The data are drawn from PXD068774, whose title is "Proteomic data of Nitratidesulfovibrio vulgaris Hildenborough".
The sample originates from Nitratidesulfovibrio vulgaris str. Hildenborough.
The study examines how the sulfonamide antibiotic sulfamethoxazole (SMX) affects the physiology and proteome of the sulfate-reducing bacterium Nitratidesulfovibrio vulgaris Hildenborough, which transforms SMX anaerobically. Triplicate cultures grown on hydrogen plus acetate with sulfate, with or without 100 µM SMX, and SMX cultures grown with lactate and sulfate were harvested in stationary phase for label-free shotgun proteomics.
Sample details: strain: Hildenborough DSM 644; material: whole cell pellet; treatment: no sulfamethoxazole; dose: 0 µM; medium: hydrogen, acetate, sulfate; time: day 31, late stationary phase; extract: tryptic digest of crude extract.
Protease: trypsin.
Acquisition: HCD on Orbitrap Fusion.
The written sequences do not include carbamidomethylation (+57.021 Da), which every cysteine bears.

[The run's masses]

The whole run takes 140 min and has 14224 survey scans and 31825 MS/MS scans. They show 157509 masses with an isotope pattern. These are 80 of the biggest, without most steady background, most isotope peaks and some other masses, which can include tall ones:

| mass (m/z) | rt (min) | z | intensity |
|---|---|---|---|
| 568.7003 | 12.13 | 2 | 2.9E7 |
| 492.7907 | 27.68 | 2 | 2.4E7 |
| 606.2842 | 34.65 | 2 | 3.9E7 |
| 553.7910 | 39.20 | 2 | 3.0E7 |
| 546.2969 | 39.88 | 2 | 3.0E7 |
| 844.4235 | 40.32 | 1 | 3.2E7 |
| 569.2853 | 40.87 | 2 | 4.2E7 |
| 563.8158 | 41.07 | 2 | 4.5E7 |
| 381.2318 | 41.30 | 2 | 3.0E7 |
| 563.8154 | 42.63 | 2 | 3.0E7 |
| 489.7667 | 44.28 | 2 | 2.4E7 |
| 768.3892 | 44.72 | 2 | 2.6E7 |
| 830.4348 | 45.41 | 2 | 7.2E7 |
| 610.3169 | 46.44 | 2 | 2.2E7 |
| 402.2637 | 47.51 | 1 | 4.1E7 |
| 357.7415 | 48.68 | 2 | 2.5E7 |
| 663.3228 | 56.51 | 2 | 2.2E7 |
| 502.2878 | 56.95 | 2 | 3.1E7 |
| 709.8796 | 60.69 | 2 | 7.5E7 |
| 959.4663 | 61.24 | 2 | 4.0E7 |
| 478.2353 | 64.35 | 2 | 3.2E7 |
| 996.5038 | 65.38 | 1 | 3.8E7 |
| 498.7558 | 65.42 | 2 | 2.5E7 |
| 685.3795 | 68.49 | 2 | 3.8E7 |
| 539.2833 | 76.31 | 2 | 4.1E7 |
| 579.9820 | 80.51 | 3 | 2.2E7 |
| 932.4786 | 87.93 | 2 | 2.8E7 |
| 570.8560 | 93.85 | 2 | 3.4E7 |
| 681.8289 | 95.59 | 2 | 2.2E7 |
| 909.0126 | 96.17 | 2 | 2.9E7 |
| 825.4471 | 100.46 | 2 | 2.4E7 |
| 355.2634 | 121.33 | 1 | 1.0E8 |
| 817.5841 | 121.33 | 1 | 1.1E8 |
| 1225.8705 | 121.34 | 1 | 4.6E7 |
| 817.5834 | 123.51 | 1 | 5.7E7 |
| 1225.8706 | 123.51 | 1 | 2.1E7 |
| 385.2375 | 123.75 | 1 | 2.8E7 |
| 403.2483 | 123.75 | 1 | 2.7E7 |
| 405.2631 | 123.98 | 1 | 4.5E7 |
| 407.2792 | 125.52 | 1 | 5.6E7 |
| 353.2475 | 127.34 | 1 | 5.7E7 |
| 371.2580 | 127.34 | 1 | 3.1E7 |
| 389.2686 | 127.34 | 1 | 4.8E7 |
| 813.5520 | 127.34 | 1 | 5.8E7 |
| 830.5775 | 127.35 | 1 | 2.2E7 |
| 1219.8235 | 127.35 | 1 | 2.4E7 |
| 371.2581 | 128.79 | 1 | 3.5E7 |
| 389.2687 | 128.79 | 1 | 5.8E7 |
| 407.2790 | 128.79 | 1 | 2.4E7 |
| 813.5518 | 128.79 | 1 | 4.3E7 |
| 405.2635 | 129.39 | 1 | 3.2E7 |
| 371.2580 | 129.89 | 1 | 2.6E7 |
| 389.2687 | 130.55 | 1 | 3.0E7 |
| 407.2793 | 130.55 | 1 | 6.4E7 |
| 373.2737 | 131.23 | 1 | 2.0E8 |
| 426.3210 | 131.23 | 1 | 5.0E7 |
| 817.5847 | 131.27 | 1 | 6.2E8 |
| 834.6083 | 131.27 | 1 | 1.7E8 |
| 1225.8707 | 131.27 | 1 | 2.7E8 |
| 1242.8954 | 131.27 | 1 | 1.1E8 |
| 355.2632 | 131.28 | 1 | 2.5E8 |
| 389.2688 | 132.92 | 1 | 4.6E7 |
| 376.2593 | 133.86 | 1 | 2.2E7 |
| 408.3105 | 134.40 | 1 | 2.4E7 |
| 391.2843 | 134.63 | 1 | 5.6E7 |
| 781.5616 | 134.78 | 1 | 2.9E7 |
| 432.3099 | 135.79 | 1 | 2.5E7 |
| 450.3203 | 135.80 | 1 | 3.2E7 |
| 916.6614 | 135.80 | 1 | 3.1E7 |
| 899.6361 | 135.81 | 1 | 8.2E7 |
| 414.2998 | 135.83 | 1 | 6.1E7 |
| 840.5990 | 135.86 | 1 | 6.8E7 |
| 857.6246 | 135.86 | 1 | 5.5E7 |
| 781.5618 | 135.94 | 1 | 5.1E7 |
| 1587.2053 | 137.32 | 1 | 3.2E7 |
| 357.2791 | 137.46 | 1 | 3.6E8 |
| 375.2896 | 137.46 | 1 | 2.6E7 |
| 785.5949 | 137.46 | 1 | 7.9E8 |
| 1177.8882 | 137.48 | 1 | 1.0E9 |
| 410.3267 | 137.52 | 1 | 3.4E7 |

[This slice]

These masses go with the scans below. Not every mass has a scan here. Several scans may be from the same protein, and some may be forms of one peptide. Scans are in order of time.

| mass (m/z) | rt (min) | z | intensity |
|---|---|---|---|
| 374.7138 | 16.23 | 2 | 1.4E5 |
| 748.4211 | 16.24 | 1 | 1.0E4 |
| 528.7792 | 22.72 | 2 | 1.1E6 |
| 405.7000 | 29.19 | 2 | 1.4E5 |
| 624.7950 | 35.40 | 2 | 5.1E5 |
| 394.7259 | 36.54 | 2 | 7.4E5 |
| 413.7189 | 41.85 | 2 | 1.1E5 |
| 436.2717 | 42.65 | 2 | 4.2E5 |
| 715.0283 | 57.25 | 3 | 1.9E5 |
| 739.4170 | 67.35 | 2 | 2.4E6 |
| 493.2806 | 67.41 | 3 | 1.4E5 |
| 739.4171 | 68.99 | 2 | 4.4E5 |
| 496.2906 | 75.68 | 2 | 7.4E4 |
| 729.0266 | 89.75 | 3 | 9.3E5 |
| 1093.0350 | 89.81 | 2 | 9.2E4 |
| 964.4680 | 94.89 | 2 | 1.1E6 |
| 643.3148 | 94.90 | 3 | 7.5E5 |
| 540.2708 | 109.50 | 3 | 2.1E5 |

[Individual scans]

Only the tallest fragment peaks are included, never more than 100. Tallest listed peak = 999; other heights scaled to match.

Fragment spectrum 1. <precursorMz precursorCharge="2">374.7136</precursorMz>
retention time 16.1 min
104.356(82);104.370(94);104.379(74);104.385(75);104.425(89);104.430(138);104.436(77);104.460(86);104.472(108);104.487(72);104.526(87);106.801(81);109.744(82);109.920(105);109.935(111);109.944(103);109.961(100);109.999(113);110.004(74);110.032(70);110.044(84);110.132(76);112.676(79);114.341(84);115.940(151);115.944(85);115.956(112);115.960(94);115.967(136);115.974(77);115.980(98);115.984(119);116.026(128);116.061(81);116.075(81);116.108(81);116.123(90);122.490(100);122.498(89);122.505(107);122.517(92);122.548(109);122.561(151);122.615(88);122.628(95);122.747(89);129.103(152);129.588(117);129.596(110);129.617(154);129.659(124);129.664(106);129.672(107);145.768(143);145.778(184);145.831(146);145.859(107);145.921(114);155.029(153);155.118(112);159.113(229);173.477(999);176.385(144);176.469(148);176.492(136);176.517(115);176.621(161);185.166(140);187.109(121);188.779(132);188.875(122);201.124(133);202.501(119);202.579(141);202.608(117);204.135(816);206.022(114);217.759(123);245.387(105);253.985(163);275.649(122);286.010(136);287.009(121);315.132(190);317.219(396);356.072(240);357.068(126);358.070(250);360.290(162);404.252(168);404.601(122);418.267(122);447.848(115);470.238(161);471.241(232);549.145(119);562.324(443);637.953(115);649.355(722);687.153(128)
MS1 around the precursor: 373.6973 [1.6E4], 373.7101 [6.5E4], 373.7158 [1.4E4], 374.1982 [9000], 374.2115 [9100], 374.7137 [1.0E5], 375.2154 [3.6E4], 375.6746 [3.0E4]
Peak assignments:
ion	m/z
y2 +GK	204.135
y3 +I	317.219
y4 +S	404.252
y6 +GT	562.324
y7 +S	649.355
b2 +VS	187.109
y1-H2O	129.103
a2	159.113
Sequence: VSGTSIGK (very strong)
Protein: Large ribosomal subunit protein uL3 (rplC, Q72CI0)

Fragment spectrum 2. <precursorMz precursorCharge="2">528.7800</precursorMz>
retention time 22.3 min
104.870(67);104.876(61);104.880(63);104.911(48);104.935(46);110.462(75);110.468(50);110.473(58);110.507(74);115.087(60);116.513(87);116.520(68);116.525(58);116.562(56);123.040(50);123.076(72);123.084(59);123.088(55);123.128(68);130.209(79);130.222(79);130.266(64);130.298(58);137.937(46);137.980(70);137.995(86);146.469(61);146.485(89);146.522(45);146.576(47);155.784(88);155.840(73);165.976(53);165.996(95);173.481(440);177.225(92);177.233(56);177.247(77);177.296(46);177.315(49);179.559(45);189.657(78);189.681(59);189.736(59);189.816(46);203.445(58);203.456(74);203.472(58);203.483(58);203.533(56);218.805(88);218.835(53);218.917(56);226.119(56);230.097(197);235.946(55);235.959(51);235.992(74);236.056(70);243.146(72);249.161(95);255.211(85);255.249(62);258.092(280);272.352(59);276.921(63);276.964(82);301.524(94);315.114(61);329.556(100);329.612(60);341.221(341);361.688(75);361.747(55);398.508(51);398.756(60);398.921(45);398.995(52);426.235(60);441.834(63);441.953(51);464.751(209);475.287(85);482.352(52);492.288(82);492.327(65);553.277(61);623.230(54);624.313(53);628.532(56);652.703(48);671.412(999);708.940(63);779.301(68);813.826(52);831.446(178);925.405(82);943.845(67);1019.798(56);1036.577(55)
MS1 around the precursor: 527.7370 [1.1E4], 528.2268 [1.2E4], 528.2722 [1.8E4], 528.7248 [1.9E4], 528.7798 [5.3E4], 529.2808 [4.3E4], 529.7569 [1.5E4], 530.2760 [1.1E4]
Peak assignments:
ion	m/z
y4	475.287
y6 +PV	671.412
y7 +C	831.446
y8^2+ +P	464.751
b3 +AGP	226.119
Sequence: AGPCPVTQVK (strong)
Protein: Large ribosomal subunit protein uL3 (rplC, Q72CI0)

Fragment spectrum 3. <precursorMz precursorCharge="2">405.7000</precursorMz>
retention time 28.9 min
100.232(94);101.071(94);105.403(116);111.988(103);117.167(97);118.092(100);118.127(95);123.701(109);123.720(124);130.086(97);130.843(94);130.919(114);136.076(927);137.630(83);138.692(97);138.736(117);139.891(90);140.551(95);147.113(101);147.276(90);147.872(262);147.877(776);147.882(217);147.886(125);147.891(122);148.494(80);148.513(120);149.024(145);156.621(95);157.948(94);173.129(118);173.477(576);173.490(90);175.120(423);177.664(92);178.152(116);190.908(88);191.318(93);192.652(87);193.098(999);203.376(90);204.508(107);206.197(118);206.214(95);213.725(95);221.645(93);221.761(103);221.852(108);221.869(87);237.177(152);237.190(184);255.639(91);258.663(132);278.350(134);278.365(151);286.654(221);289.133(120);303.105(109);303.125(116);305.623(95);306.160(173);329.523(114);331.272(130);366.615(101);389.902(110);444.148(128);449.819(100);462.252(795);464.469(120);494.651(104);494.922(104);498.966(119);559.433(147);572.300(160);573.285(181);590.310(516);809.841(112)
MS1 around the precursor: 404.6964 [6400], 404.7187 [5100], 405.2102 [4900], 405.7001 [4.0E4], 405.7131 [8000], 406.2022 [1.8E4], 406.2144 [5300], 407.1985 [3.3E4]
Peak assignments:
ion	m/z
y1 +R	175.120
y2 +M	306.160
y4 +GV	462.252
y5 +Q	590.310
y2-NH3	289.133
y5-NH3	573.285
a2	193.098
imm Q	101.071
imm Y	136.076
Sequence: GYQGVMR (strong)
Protein: Large ribosomal subunit protein uL3 (rplC, Q72CI0)

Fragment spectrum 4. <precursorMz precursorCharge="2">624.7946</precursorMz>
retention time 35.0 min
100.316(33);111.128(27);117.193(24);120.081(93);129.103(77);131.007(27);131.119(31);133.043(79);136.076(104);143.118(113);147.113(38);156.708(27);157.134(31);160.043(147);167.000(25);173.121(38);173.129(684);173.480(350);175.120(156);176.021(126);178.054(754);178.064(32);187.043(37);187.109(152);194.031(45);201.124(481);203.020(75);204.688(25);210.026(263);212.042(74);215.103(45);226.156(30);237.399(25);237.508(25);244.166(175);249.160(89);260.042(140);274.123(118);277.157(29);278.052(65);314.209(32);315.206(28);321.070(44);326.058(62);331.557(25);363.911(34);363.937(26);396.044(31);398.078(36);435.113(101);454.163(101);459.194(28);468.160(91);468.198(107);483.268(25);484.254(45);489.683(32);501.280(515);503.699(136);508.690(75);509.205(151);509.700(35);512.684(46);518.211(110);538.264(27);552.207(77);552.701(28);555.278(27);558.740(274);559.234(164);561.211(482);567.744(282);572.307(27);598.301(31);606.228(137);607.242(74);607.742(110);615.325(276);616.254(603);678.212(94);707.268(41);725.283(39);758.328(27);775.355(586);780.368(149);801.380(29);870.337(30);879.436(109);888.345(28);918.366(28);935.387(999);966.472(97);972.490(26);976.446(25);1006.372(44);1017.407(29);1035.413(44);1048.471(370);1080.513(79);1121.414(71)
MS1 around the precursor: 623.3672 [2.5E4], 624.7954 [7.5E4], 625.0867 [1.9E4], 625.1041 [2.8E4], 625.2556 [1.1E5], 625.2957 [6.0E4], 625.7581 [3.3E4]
Peak assignments:
ion	m/z
y1 +R	175.120
y4 +PTQ	501.280
y5 +N	615.325
y6 +C	775.355
y7 +C	935.387
y7^2+	468.198
y8 +I	1048.471
b2 +SL	201.124
b3 +I	314.209
y4-H2O	483.268
y4-NH3	484.254
y5-NH3	598.301
y6-NH3	758.328
y7-NH3	918.366
y7-H2O^2+	459.194
a2	173.129
IC internal	274.123
CC internal	321.070
CCN internal	435.113
imm C(cam)	133.043
Sequence: SLICCNPTQR (very strong)
Protein: Large ribosomal subunit protein uL30 (rpmD, Q72CG2)

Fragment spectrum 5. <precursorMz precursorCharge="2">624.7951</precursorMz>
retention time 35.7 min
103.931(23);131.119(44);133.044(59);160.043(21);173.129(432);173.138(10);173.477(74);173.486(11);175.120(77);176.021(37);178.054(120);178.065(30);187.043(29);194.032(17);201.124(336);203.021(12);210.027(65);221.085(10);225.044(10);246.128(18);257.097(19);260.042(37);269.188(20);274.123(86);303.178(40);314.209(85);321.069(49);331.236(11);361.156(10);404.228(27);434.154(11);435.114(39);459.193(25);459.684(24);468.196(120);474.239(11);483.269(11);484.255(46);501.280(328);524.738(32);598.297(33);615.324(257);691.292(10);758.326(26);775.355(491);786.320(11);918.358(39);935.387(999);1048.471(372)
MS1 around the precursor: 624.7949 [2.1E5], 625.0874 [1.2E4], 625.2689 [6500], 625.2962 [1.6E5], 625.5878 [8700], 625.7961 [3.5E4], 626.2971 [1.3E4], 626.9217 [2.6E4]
The same precursor as scan 4. The peaks in common include that scan's b3, y1, y4, y5, y6, y7, y7^2+ and y8.
Peak assignments:
ion	m/z
y1 +R	175.120
y2 +Q	303.178
y3 +T	404.228
y4 +P	501.280
y5 +N	615.324
y6 +C	775.355
y7 +C	935.387
y7^2+	468.196
y8 +I	1048.471
y8^2+	524.738
b2 +SL	201.124
b3 +I	314.209
b4 +C	474.239
y4-H2O	483.269
y4-NH3	484.255
y5-NH3	598.297
y6-NH3	758.326
y7-NH3	918.358
y7-H2O^2+	459.193
y7-NH3^2+	459.684
a2	173.129
IC-CO internal	246.128
IC internal	274.123
CC internal	321.069
ICC internal	434.154
CCN internal	435.114
imm C(cam)	133.044
Sequence: SLICCNPTQR (very strong)
Protein: Large ribosomal subunit protein uL30 (rpmD, Q72CG2)

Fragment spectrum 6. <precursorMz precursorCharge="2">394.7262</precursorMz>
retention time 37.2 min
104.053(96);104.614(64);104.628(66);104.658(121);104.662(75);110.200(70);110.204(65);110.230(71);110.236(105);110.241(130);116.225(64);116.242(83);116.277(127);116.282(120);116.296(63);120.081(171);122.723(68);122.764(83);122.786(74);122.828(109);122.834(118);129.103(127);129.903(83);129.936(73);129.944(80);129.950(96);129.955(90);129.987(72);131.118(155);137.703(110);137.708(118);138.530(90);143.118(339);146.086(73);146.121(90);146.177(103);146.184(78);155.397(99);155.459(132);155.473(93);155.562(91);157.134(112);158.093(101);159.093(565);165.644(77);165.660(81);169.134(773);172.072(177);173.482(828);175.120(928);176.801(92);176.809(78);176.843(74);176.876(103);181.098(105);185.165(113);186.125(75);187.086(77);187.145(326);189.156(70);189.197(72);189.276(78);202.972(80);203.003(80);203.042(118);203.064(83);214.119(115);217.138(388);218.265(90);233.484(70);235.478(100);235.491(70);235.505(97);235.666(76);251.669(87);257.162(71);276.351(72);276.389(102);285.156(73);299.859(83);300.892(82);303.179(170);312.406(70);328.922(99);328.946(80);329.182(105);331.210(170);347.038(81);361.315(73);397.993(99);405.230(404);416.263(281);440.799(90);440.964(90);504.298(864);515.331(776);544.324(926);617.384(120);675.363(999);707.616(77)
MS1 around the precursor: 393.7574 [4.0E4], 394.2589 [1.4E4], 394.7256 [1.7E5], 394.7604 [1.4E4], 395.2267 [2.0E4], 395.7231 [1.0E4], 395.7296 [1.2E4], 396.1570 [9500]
Peak assignments: no ion series assigned
Sequence: unidentified

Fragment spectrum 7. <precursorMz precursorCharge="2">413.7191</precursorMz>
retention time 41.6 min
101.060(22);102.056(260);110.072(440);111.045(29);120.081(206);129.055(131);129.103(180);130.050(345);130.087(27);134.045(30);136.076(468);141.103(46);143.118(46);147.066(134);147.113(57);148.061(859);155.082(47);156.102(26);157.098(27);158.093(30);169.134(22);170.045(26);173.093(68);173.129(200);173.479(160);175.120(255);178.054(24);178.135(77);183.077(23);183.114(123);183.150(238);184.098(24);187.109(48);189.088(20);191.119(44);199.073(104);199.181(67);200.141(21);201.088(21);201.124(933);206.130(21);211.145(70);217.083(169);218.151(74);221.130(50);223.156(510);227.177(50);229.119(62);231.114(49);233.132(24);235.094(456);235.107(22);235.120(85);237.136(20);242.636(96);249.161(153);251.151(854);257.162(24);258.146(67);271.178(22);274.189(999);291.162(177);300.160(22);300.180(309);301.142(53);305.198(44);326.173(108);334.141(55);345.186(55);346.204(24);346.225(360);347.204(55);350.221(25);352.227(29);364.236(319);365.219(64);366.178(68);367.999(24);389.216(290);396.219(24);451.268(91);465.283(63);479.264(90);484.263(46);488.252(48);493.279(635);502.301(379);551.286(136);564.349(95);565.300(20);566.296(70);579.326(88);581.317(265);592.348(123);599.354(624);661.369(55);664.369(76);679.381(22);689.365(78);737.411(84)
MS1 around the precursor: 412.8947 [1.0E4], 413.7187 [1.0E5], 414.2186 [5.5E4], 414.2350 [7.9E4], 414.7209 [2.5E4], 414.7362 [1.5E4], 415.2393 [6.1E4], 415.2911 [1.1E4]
Peak assignments:
ion	m/z
y1 +E	148.061
y2 +S	235.094
b2 +HL	251.151
b3 +I	364.236
b4 +E	493.279
b5 +V	592.348
b6 +S	679.381
y1-H2O	130.050
y2-H2O	217.083
b3-H2O	346.225
b6-H2O	661.369
a2	223.156
a4	465.283
a5	564.349
imm E	102.056
imm H	110.072
Sequence: HLIEVSE (very strong)
Protein: Large ribosomal subunit protein uL30 (rpmD, Q72CG2)

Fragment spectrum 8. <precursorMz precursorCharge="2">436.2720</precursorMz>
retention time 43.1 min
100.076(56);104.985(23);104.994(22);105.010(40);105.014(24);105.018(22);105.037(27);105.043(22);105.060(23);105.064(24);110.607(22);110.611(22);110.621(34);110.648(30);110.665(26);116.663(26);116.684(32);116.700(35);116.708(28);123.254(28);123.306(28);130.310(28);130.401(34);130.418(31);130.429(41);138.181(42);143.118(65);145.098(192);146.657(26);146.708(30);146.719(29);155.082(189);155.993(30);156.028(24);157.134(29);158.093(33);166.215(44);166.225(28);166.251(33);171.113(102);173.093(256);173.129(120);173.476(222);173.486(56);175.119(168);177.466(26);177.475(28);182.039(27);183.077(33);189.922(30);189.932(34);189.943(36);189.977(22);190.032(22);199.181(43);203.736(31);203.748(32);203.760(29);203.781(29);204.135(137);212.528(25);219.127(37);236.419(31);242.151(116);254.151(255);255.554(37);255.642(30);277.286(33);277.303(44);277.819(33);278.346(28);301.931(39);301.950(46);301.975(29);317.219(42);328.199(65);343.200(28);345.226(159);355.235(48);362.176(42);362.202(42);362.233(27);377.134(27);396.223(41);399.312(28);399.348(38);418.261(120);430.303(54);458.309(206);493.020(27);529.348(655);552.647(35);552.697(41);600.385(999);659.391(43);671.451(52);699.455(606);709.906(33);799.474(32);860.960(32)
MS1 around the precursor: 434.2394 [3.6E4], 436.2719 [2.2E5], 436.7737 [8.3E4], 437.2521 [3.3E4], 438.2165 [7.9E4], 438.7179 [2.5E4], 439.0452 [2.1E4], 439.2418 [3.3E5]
Peak assignments:
ion	m/z
y1 +R	175.119
y3 +GL	345.226
y4 +L	458.309
y5 +A	529.348
y6 +A	600.385
y7 +V	699.455
b2 +AT	173.093
b4 +VA	343.200
y1-NH3	158.093
y3-NH3	328.199
b2-H2O	155.082
b3-H2O	254.151
b5-H2O	396.223
a2	145.098
VA-CO internal	143.118
VA internal	171.113
VAA internal	242.151
VAAL internal	355.235
Sequence: ATVAALGLR (very strong)
Protein: Large ribosomal subunit protein uL30 (rpmD, Q72CG2)

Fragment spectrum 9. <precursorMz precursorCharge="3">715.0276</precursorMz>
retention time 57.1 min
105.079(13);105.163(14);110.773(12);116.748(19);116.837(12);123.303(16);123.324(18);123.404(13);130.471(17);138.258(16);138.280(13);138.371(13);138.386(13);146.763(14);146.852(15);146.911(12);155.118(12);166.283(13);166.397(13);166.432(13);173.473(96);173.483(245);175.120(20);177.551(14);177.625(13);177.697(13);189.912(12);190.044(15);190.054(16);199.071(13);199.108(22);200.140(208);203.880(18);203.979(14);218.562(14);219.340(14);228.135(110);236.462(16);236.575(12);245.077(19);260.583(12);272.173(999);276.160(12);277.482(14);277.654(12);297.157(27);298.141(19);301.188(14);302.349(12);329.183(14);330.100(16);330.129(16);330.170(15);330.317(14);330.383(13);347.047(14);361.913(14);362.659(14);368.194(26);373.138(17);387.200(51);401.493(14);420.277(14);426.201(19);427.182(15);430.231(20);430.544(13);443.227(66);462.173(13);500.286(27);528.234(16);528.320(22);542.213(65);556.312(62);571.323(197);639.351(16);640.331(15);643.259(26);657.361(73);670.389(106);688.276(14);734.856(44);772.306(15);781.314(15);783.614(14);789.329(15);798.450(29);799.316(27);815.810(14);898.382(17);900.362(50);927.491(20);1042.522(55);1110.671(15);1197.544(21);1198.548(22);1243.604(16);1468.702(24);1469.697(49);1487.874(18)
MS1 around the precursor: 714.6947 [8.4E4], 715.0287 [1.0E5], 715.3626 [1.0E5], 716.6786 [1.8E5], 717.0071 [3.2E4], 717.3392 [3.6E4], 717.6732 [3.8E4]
Peak assignments: no ion series assigned
Sequence: no confident match

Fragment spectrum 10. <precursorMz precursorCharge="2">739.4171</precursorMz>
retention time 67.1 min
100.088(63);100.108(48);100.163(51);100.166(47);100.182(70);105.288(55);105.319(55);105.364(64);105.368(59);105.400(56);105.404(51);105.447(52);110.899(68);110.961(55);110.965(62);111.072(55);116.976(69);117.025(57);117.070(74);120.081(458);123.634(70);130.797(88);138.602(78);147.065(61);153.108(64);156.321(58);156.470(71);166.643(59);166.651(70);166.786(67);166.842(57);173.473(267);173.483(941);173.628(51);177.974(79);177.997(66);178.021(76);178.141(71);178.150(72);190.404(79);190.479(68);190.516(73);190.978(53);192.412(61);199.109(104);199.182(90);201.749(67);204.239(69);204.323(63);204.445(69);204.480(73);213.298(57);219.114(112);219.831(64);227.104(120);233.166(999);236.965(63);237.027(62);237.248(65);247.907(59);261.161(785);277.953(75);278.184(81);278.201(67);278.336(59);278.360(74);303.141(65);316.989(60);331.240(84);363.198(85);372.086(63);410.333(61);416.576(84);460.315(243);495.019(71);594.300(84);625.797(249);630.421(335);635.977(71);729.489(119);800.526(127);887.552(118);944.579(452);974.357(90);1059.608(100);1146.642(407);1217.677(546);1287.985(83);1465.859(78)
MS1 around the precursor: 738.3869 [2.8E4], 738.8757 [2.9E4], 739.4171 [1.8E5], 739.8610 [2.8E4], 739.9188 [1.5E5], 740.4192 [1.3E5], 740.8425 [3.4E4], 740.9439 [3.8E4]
Peak assignments:
ion	m/z
y4	460.315
y6 +AV	630.421
y7 +V	729.489
y8 +A	800.526
y9 +S	887.552
y10 +G	944.579
y11 +D	1059.608
y12 +S	1146.642
y13 +A	1217.677
b2 +IF	261.161
a2	233.166
FA internal	219.114
imm F	120.081
Sequence: IFASDGSAVAVTVIK (very strong)
Protein: Large ribosomal subunit protein uL3 (rplC, Q72CI0)

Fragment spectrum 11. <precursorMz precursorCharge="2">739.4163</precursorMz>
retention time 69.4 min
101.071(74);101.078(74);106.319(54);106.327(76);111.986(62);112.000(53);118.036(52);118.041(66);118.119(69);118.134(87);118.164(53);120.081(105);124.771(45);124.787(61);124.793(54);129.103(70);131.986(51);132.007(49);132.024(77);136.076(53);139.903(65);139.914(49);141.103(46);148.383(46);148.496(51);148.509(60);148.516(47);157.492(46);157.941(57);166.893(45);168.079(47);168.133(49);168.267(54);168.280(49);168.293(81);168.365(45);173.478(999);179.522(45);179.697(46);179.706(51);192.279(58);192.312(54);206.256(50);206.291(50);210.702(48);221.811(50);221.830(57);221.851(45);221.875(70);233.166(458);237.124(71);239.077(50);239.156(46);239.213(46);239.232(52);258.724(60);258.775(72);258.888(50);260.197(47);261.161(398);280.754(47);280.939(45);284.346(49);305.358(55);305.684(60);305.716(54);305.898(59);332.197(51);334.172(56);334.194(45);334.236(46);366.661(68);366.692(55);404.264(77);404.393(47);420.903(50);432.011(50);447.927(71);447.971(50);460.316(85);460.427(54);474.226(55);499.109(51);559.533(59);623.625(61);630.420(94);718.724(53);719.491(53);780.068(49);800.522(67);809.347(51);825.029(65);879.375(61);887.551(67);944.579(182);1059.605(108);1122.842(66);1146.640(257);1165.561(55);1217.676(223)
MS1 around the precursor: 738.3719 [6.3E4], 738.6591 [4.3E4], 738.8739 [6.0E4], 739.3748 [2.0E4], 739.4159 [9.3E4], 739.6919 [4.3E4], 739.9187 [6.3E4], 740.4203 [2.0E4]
Same precursor as scan 10, but 2 min later. Shared peaks include that scan's y4, y6, y8, y9, y10, y11, y12 and y13.
Peak assignments:
ion	m/z
y2 +IK	260.197
y4 +TV	460.316
y6 +AV	630.420
y8 +AV	800.522
y9 +S	887.551
y10 +G	944.579
y11 +D	1059.605
y12 +S	1146.640
y13 +A	1217.676
b2 +IF	261.161
b3 +A	332.197
y1-H2O	129.103
a2	233.166
imm F	120.081
Sequence: IFASDGSAVAVTVIK (very strong)
Protein: Large ribosomal subunit protein uL3 (rplC, Q72CI0)

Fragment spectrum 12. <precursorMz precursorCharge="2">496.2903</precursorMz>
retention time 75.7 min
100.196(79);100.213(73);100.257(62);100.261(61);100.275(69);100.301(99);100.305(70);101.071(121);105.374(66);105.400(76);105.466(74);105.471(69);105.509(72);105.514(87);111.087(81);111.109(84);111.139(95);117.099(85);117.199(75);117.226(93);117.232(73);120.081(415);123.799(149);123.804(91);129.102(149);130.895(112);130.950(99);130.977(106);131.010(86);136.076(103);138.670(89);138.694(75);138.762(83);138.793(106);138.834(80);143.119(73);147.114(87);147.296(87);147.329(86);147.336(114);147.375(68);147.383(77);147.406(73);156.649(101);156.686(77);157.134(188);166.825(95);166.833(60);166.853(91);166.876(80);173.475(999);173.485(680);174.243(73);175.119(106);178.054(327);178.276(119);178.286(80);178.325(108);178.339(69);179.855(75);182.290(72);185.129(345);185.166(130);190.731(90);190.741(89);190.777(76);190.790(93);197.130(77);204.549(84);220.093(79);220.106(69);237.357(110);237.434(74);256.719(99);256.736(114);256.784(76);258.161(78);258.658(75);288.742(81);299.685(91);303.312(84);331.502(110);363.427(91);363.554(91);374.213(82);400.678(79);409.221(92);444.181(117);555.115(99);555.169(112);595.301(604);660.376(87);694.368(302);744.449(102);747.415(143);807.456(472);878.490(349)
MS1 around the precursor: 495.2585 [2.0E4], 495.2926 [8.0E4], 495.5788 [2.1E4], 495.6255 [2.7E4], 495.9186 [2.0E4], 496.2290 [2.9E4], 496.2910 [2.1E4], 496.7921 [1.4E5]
Peak assignments:
ion	m/z
y1 +R	175.119
y3 +YA	409.221
y4 +W	595.301
y5 +V	694.368
y6 +L	807.456
y7 +A	878.490
b2 +IA	185.129
a2	157.134
imm Y	136.076
Sequence: IALVWYAR (very strong)
Protein: Aspartate ammonia-lyase (aspA, Q72AW9)

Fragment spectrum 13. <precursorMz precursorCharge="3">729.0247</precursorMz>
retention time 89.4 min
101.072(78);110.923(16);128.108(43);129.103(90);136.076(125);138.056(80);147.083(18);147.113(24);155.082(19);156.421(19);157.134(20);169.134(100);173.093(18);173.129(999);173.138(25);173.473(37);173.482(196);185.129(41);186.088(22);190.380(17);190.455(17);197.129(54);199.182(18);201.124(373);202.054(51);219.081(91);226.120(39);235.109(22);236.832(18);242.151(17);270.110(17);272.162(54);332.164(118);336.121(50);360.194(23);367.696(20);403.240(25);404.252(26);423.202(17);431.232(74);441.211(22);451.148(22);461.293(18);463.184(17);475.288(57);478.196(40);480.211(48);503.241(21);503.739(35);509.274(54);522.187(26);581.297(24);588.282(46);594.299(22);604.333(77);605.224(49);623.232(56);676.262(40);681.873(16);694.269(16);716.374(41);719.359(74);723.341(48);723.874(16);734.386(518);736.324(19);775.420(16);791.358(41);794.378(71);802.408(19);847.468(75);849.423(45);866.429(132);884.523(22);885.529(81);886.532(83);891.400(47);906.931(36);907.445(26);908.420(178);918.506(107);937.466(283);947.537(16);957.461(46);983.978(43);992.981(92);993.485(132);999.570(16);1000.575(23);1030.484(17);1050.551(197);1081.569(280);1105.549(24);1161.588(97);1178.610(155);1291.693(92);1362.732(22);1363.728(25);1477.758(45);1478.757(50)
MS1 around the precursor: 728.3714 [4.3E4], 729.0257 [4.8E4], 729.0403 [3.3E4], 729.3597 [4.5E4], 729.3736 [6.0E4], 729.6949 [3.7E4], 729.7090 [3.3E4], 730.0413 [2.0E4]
Peak assignments:
ion	m/z
y1 +K	147.113
y3 +KE	404.252
y4 +A	475.288
y5 +E	604.333
y6 +D	719.359
y7 +F	866.429
y8 +A	937.466
y9 +I	1050.551
y10 +Q	1178.610
y11 +I	1291.693
y12 +A	1362.732
y12^2+	681.873
y13 +D	1477.758
y15^2+ +GY	849.423
y16^2+ +D	906.931
y17^2+ +T	957.461
y18^2+ +A	992.981
b2 +TV	201.124
b3 +A	272.162
y1-H2O	129.103
y10-NH3	1161.588
y10-NH3^2+	581.297
y18-H2O^2+	983.978
a2	173.129
AT-H2O internal	155.082
AI-CO internal	157.134
AT internal	173.093
AI internal	185.129
IQ internal	242.151
DGY internal	336.121
DGYD internal	451.148
AFDE internal	463.184
imm Q	101.072
imm Y	136.076
y18^2+ iso1	993.485
y12 iso1	1363.728
y13 iso1	1478.757
Sequence: TVATDGYDAIQIAFDEAKEK (very strong)
Protein: Large ribosomal subunit protein uL3 (rplC, Q72CI0)

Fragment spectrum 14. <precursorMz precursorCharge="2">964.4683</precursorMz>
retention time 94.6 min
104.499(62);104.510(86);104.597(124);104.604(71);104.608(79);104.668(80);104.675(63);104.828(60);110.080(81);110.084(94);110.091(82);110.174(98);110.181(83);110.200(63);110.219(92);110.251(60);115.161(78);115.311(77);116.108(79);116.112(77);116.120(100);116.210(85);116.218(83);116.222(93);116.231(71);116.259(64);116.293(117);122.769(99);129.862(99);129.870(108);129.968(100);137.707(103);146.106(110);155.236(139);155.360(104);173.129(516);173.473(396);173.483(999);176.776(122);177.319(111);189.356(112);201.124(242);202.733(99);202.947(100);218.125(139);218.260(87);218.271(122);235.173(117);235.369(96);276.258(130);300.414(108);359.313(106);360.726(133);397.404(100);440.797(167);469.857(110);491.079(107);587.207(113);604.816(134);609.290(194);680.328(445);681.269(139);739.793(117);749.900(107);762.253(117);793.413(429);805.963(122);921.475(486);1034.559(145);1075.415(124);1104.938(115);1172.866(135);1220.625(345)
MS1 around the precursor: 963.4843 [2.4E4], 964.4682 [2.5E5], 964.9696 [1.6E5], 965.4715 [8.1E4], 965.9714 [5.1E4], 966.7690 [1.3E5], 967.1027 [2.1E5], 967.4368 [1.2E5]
Relative to scan 13, this peptide measures about 257.13 Da lighter. Shared peaks include scan 13's b2. Shifted by that mass: that scan's y7 to 609.290 (y5 here), y8 to 680.328 (y6 here), y9 to 793.413 (y7 here), y10 to 921.475 (y8 here), y11 to 1034.559 (y9 here).
Peak assignments:
ion	m/z
y5	609.290
y6 +A	680.328
y7 +I	793.413
y8 +Q	921.475
y9 +I	1034.559
y11 +DA	1220.625
b2 +TV	201.124
a2	173.129
Sequence: TVATDGYDAIQIAFDEAK (strong)
Protein: Large ribosomal subunit protein uL3 (rplC, Q72CI0)

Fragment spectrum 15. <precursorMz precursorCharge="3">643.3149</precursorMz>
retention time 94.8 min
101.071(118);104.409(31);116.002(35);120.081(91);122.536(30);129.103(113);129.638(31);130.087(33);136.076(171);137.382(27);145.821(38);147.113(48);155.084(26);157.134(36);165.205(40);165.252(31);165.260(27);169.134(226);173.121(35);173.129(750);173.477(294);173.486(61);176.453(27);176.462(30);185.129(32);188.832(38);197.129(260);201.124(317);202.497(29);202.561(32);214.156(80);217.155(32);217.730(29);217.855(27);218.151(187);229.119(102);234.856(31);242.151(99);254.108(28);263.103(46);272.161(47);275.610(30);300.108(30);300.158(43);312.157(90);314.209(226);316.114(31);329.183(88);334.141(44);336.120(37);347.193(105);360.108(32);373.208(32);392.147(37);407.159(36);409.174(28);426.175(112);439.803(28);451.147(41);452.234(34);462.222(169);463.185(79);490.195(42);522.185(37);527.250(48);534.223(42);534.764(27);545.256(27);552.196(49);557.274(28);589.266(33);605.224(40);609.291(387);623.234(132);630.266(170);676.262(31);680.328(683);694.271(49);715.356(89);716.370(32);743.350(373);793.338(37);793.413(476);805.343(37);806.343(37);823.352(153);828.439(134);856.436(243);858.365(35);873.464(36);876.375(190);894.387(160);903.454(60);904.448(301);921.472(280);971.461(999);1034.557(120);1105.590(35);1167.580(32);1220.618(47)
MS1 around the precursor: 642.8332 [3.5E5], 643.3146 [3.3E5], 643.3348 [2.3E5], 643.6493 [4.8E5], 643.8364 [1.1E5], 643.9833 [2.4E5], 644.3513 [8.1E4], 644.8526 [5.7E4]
The same neutral mass as scan 14, in a different charge state and at about the same time. The peaks in common include that scan's b2, y5, y6, y7, y8, y9 and y11.
Peak assignments:
ion	m/z
y1 +K	147.113
y2 +A	218.151
y3 +E	347.193
y4 +D	462.222
y5 +F	609.291
y6 +A	680.328
y7 +I	793.413
y8 +Q	921.472
y9 +I	1034.557
y10 +A	1105.590
y11 +D	1220.618
b2 +TV	201.124
b3 +A	272.161
b4 +T	373.208
b6 +DG	545.256
b8 +YD	823.352
b9 +A	894.387
y1-H2O	129.103
y1-NH3	130.087
y3-H2O	329.183
y8-H2O	903.454
y8-NH3	904.448
y8-H2O^2+	452.234
b6-H2O	527.250
b8-H2O	805.343
b9-H2O	876.375
a2	173.129
AI-CO internal	157.134
AI internal	185.129
IQ-CO internal	214.156
IQ internal	242.151
FD internal	263.103
DAI internal	300.158
DEA internal	316.114
AFD internal	334.141
DGY internal	336.120
FDE internal	392.147
GYDA internal	407.159
DGYD internal	451.147
AFDE internal	463.185
imm Q	101.071
imm F	120.081
imm Y	136.076
b8-H2O iso1	806.343
Sequence: TVATDGYDAIQIAFDEAK (very strong)
Protein: Large ribosomal subunit protein uL3 (rplC, Q72CI0)

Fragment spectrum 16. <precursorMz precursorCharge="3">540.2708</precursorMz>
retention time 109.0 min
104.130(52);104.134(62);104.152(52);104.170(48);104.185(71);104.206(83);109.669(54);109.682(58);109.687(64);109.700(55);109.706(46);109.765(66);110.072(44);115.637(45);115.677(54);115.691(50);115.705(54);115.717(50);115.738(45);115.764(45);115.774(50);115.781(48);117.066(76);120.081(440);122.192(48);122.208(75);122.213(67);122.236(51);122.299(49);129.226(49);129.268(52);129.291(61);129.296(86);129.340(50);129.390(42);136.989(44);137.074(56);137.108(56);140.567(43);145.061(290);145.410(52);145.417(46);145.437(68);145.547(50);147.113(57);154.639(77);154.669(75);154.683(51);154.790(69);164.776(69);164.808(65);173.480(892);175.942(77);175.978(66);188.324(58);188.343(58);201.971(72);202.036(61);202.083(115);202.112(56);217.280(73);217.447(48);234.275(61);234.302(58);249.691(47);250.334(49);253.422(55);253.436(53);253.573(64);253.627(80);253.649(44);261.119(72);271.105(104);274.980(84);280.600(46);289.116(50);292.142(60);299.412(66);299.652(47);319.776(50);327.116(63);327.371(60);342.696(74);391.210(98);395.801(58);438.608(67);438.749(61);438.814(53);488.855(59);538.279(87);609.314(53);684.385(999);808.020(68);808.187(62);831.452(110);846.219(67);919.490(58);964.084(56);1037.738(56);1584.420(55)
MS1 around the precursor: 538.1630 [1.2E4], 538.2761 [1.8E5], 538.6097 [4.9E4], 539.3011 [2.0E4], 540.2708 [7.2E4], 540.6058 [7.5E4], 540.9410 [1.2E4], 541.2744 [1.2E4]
Peak assignments:
ion	m/z
y1 +K	147.113
y6	684.385
y6^2+	342.696
y7 +F	831.452
y11^2+	609.314
b2 +SG	145.061
b3 +G	202.083
b4 +S	289.116
b4-H2O	271.105
a2	117.066
a4	261.119
PGH internal	292.142
PGHV internal	391.210
PGHVF internal	538.279
imm H	110.072
imm F	120.081
Sequence: SGGSIGNNTFPGHVFK (strong)
Protein: Large ribosomal subunit protein uL3 (rplC, Q72CI0)

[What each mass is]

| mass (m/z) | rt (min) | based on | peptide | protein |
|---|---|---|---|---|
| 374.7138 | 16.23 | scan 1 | VSGTSIGK | rplC |
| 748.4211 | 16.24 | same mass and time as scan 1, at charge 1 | VSGTSIGK | rplC |
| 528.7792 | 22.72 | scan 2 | AGPCPVTQVK | rplC |
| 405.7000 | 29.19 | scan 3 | GYQGVMR | rplC |
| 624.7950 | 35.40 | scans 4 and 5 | SLICCNPTQR | rpmD |
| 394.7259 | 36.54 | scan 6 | no label | - |
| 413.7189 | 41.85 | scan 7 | HLIEVSE | rpmD |
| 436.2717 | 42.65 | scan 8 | ATVAALGLR | rpmD |
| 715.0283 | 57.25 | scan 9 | no label | - |
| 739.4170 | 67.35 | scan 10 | IFASDGSAVAVTVIK | rplC |
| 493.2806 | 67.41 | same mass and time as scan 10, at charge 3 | IFASDGSAVAVTVIK | rplC |
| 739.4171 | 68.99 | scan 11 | IFASDGSAVAVTVIK | rplC |
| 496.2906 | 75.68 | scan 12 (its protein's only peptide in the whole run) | IALVWYAR | aspA (rests on one peptide) |
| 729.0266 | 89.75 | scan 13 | TVATDGYDAIQIAFDEAKEK | rplC |
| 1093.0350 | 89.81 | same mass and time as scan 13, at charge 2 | TVATDGYDAIQIAFDEAKEK | rplC |
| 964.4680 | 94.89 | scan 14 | TVATDGYDAIQIAFDEAK | rplC |
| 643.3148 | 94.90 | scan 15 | TVATDGYDAIQIAFDEAK | rplC |
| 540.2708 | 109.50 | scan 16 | SGGSIGNNTFPGHVFK | rplC |

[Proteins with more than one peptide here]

- Scans 1, 2, 3, 10, 11, 13, 14, 15 and 16: 7 peptides of Large ribosomal subunit protein uL3 (rplC, Q72CI0). These scans cover residues 17-61, 112-126 and 145-160 of its 209 residues.
- Scans 4, 5, 7 and 8: 3 peptides of Large ribosomal subunit protein uL30 (rpmD, Q72CG2). These scans cover residues 9-27 and 50-56 of its 56 residues.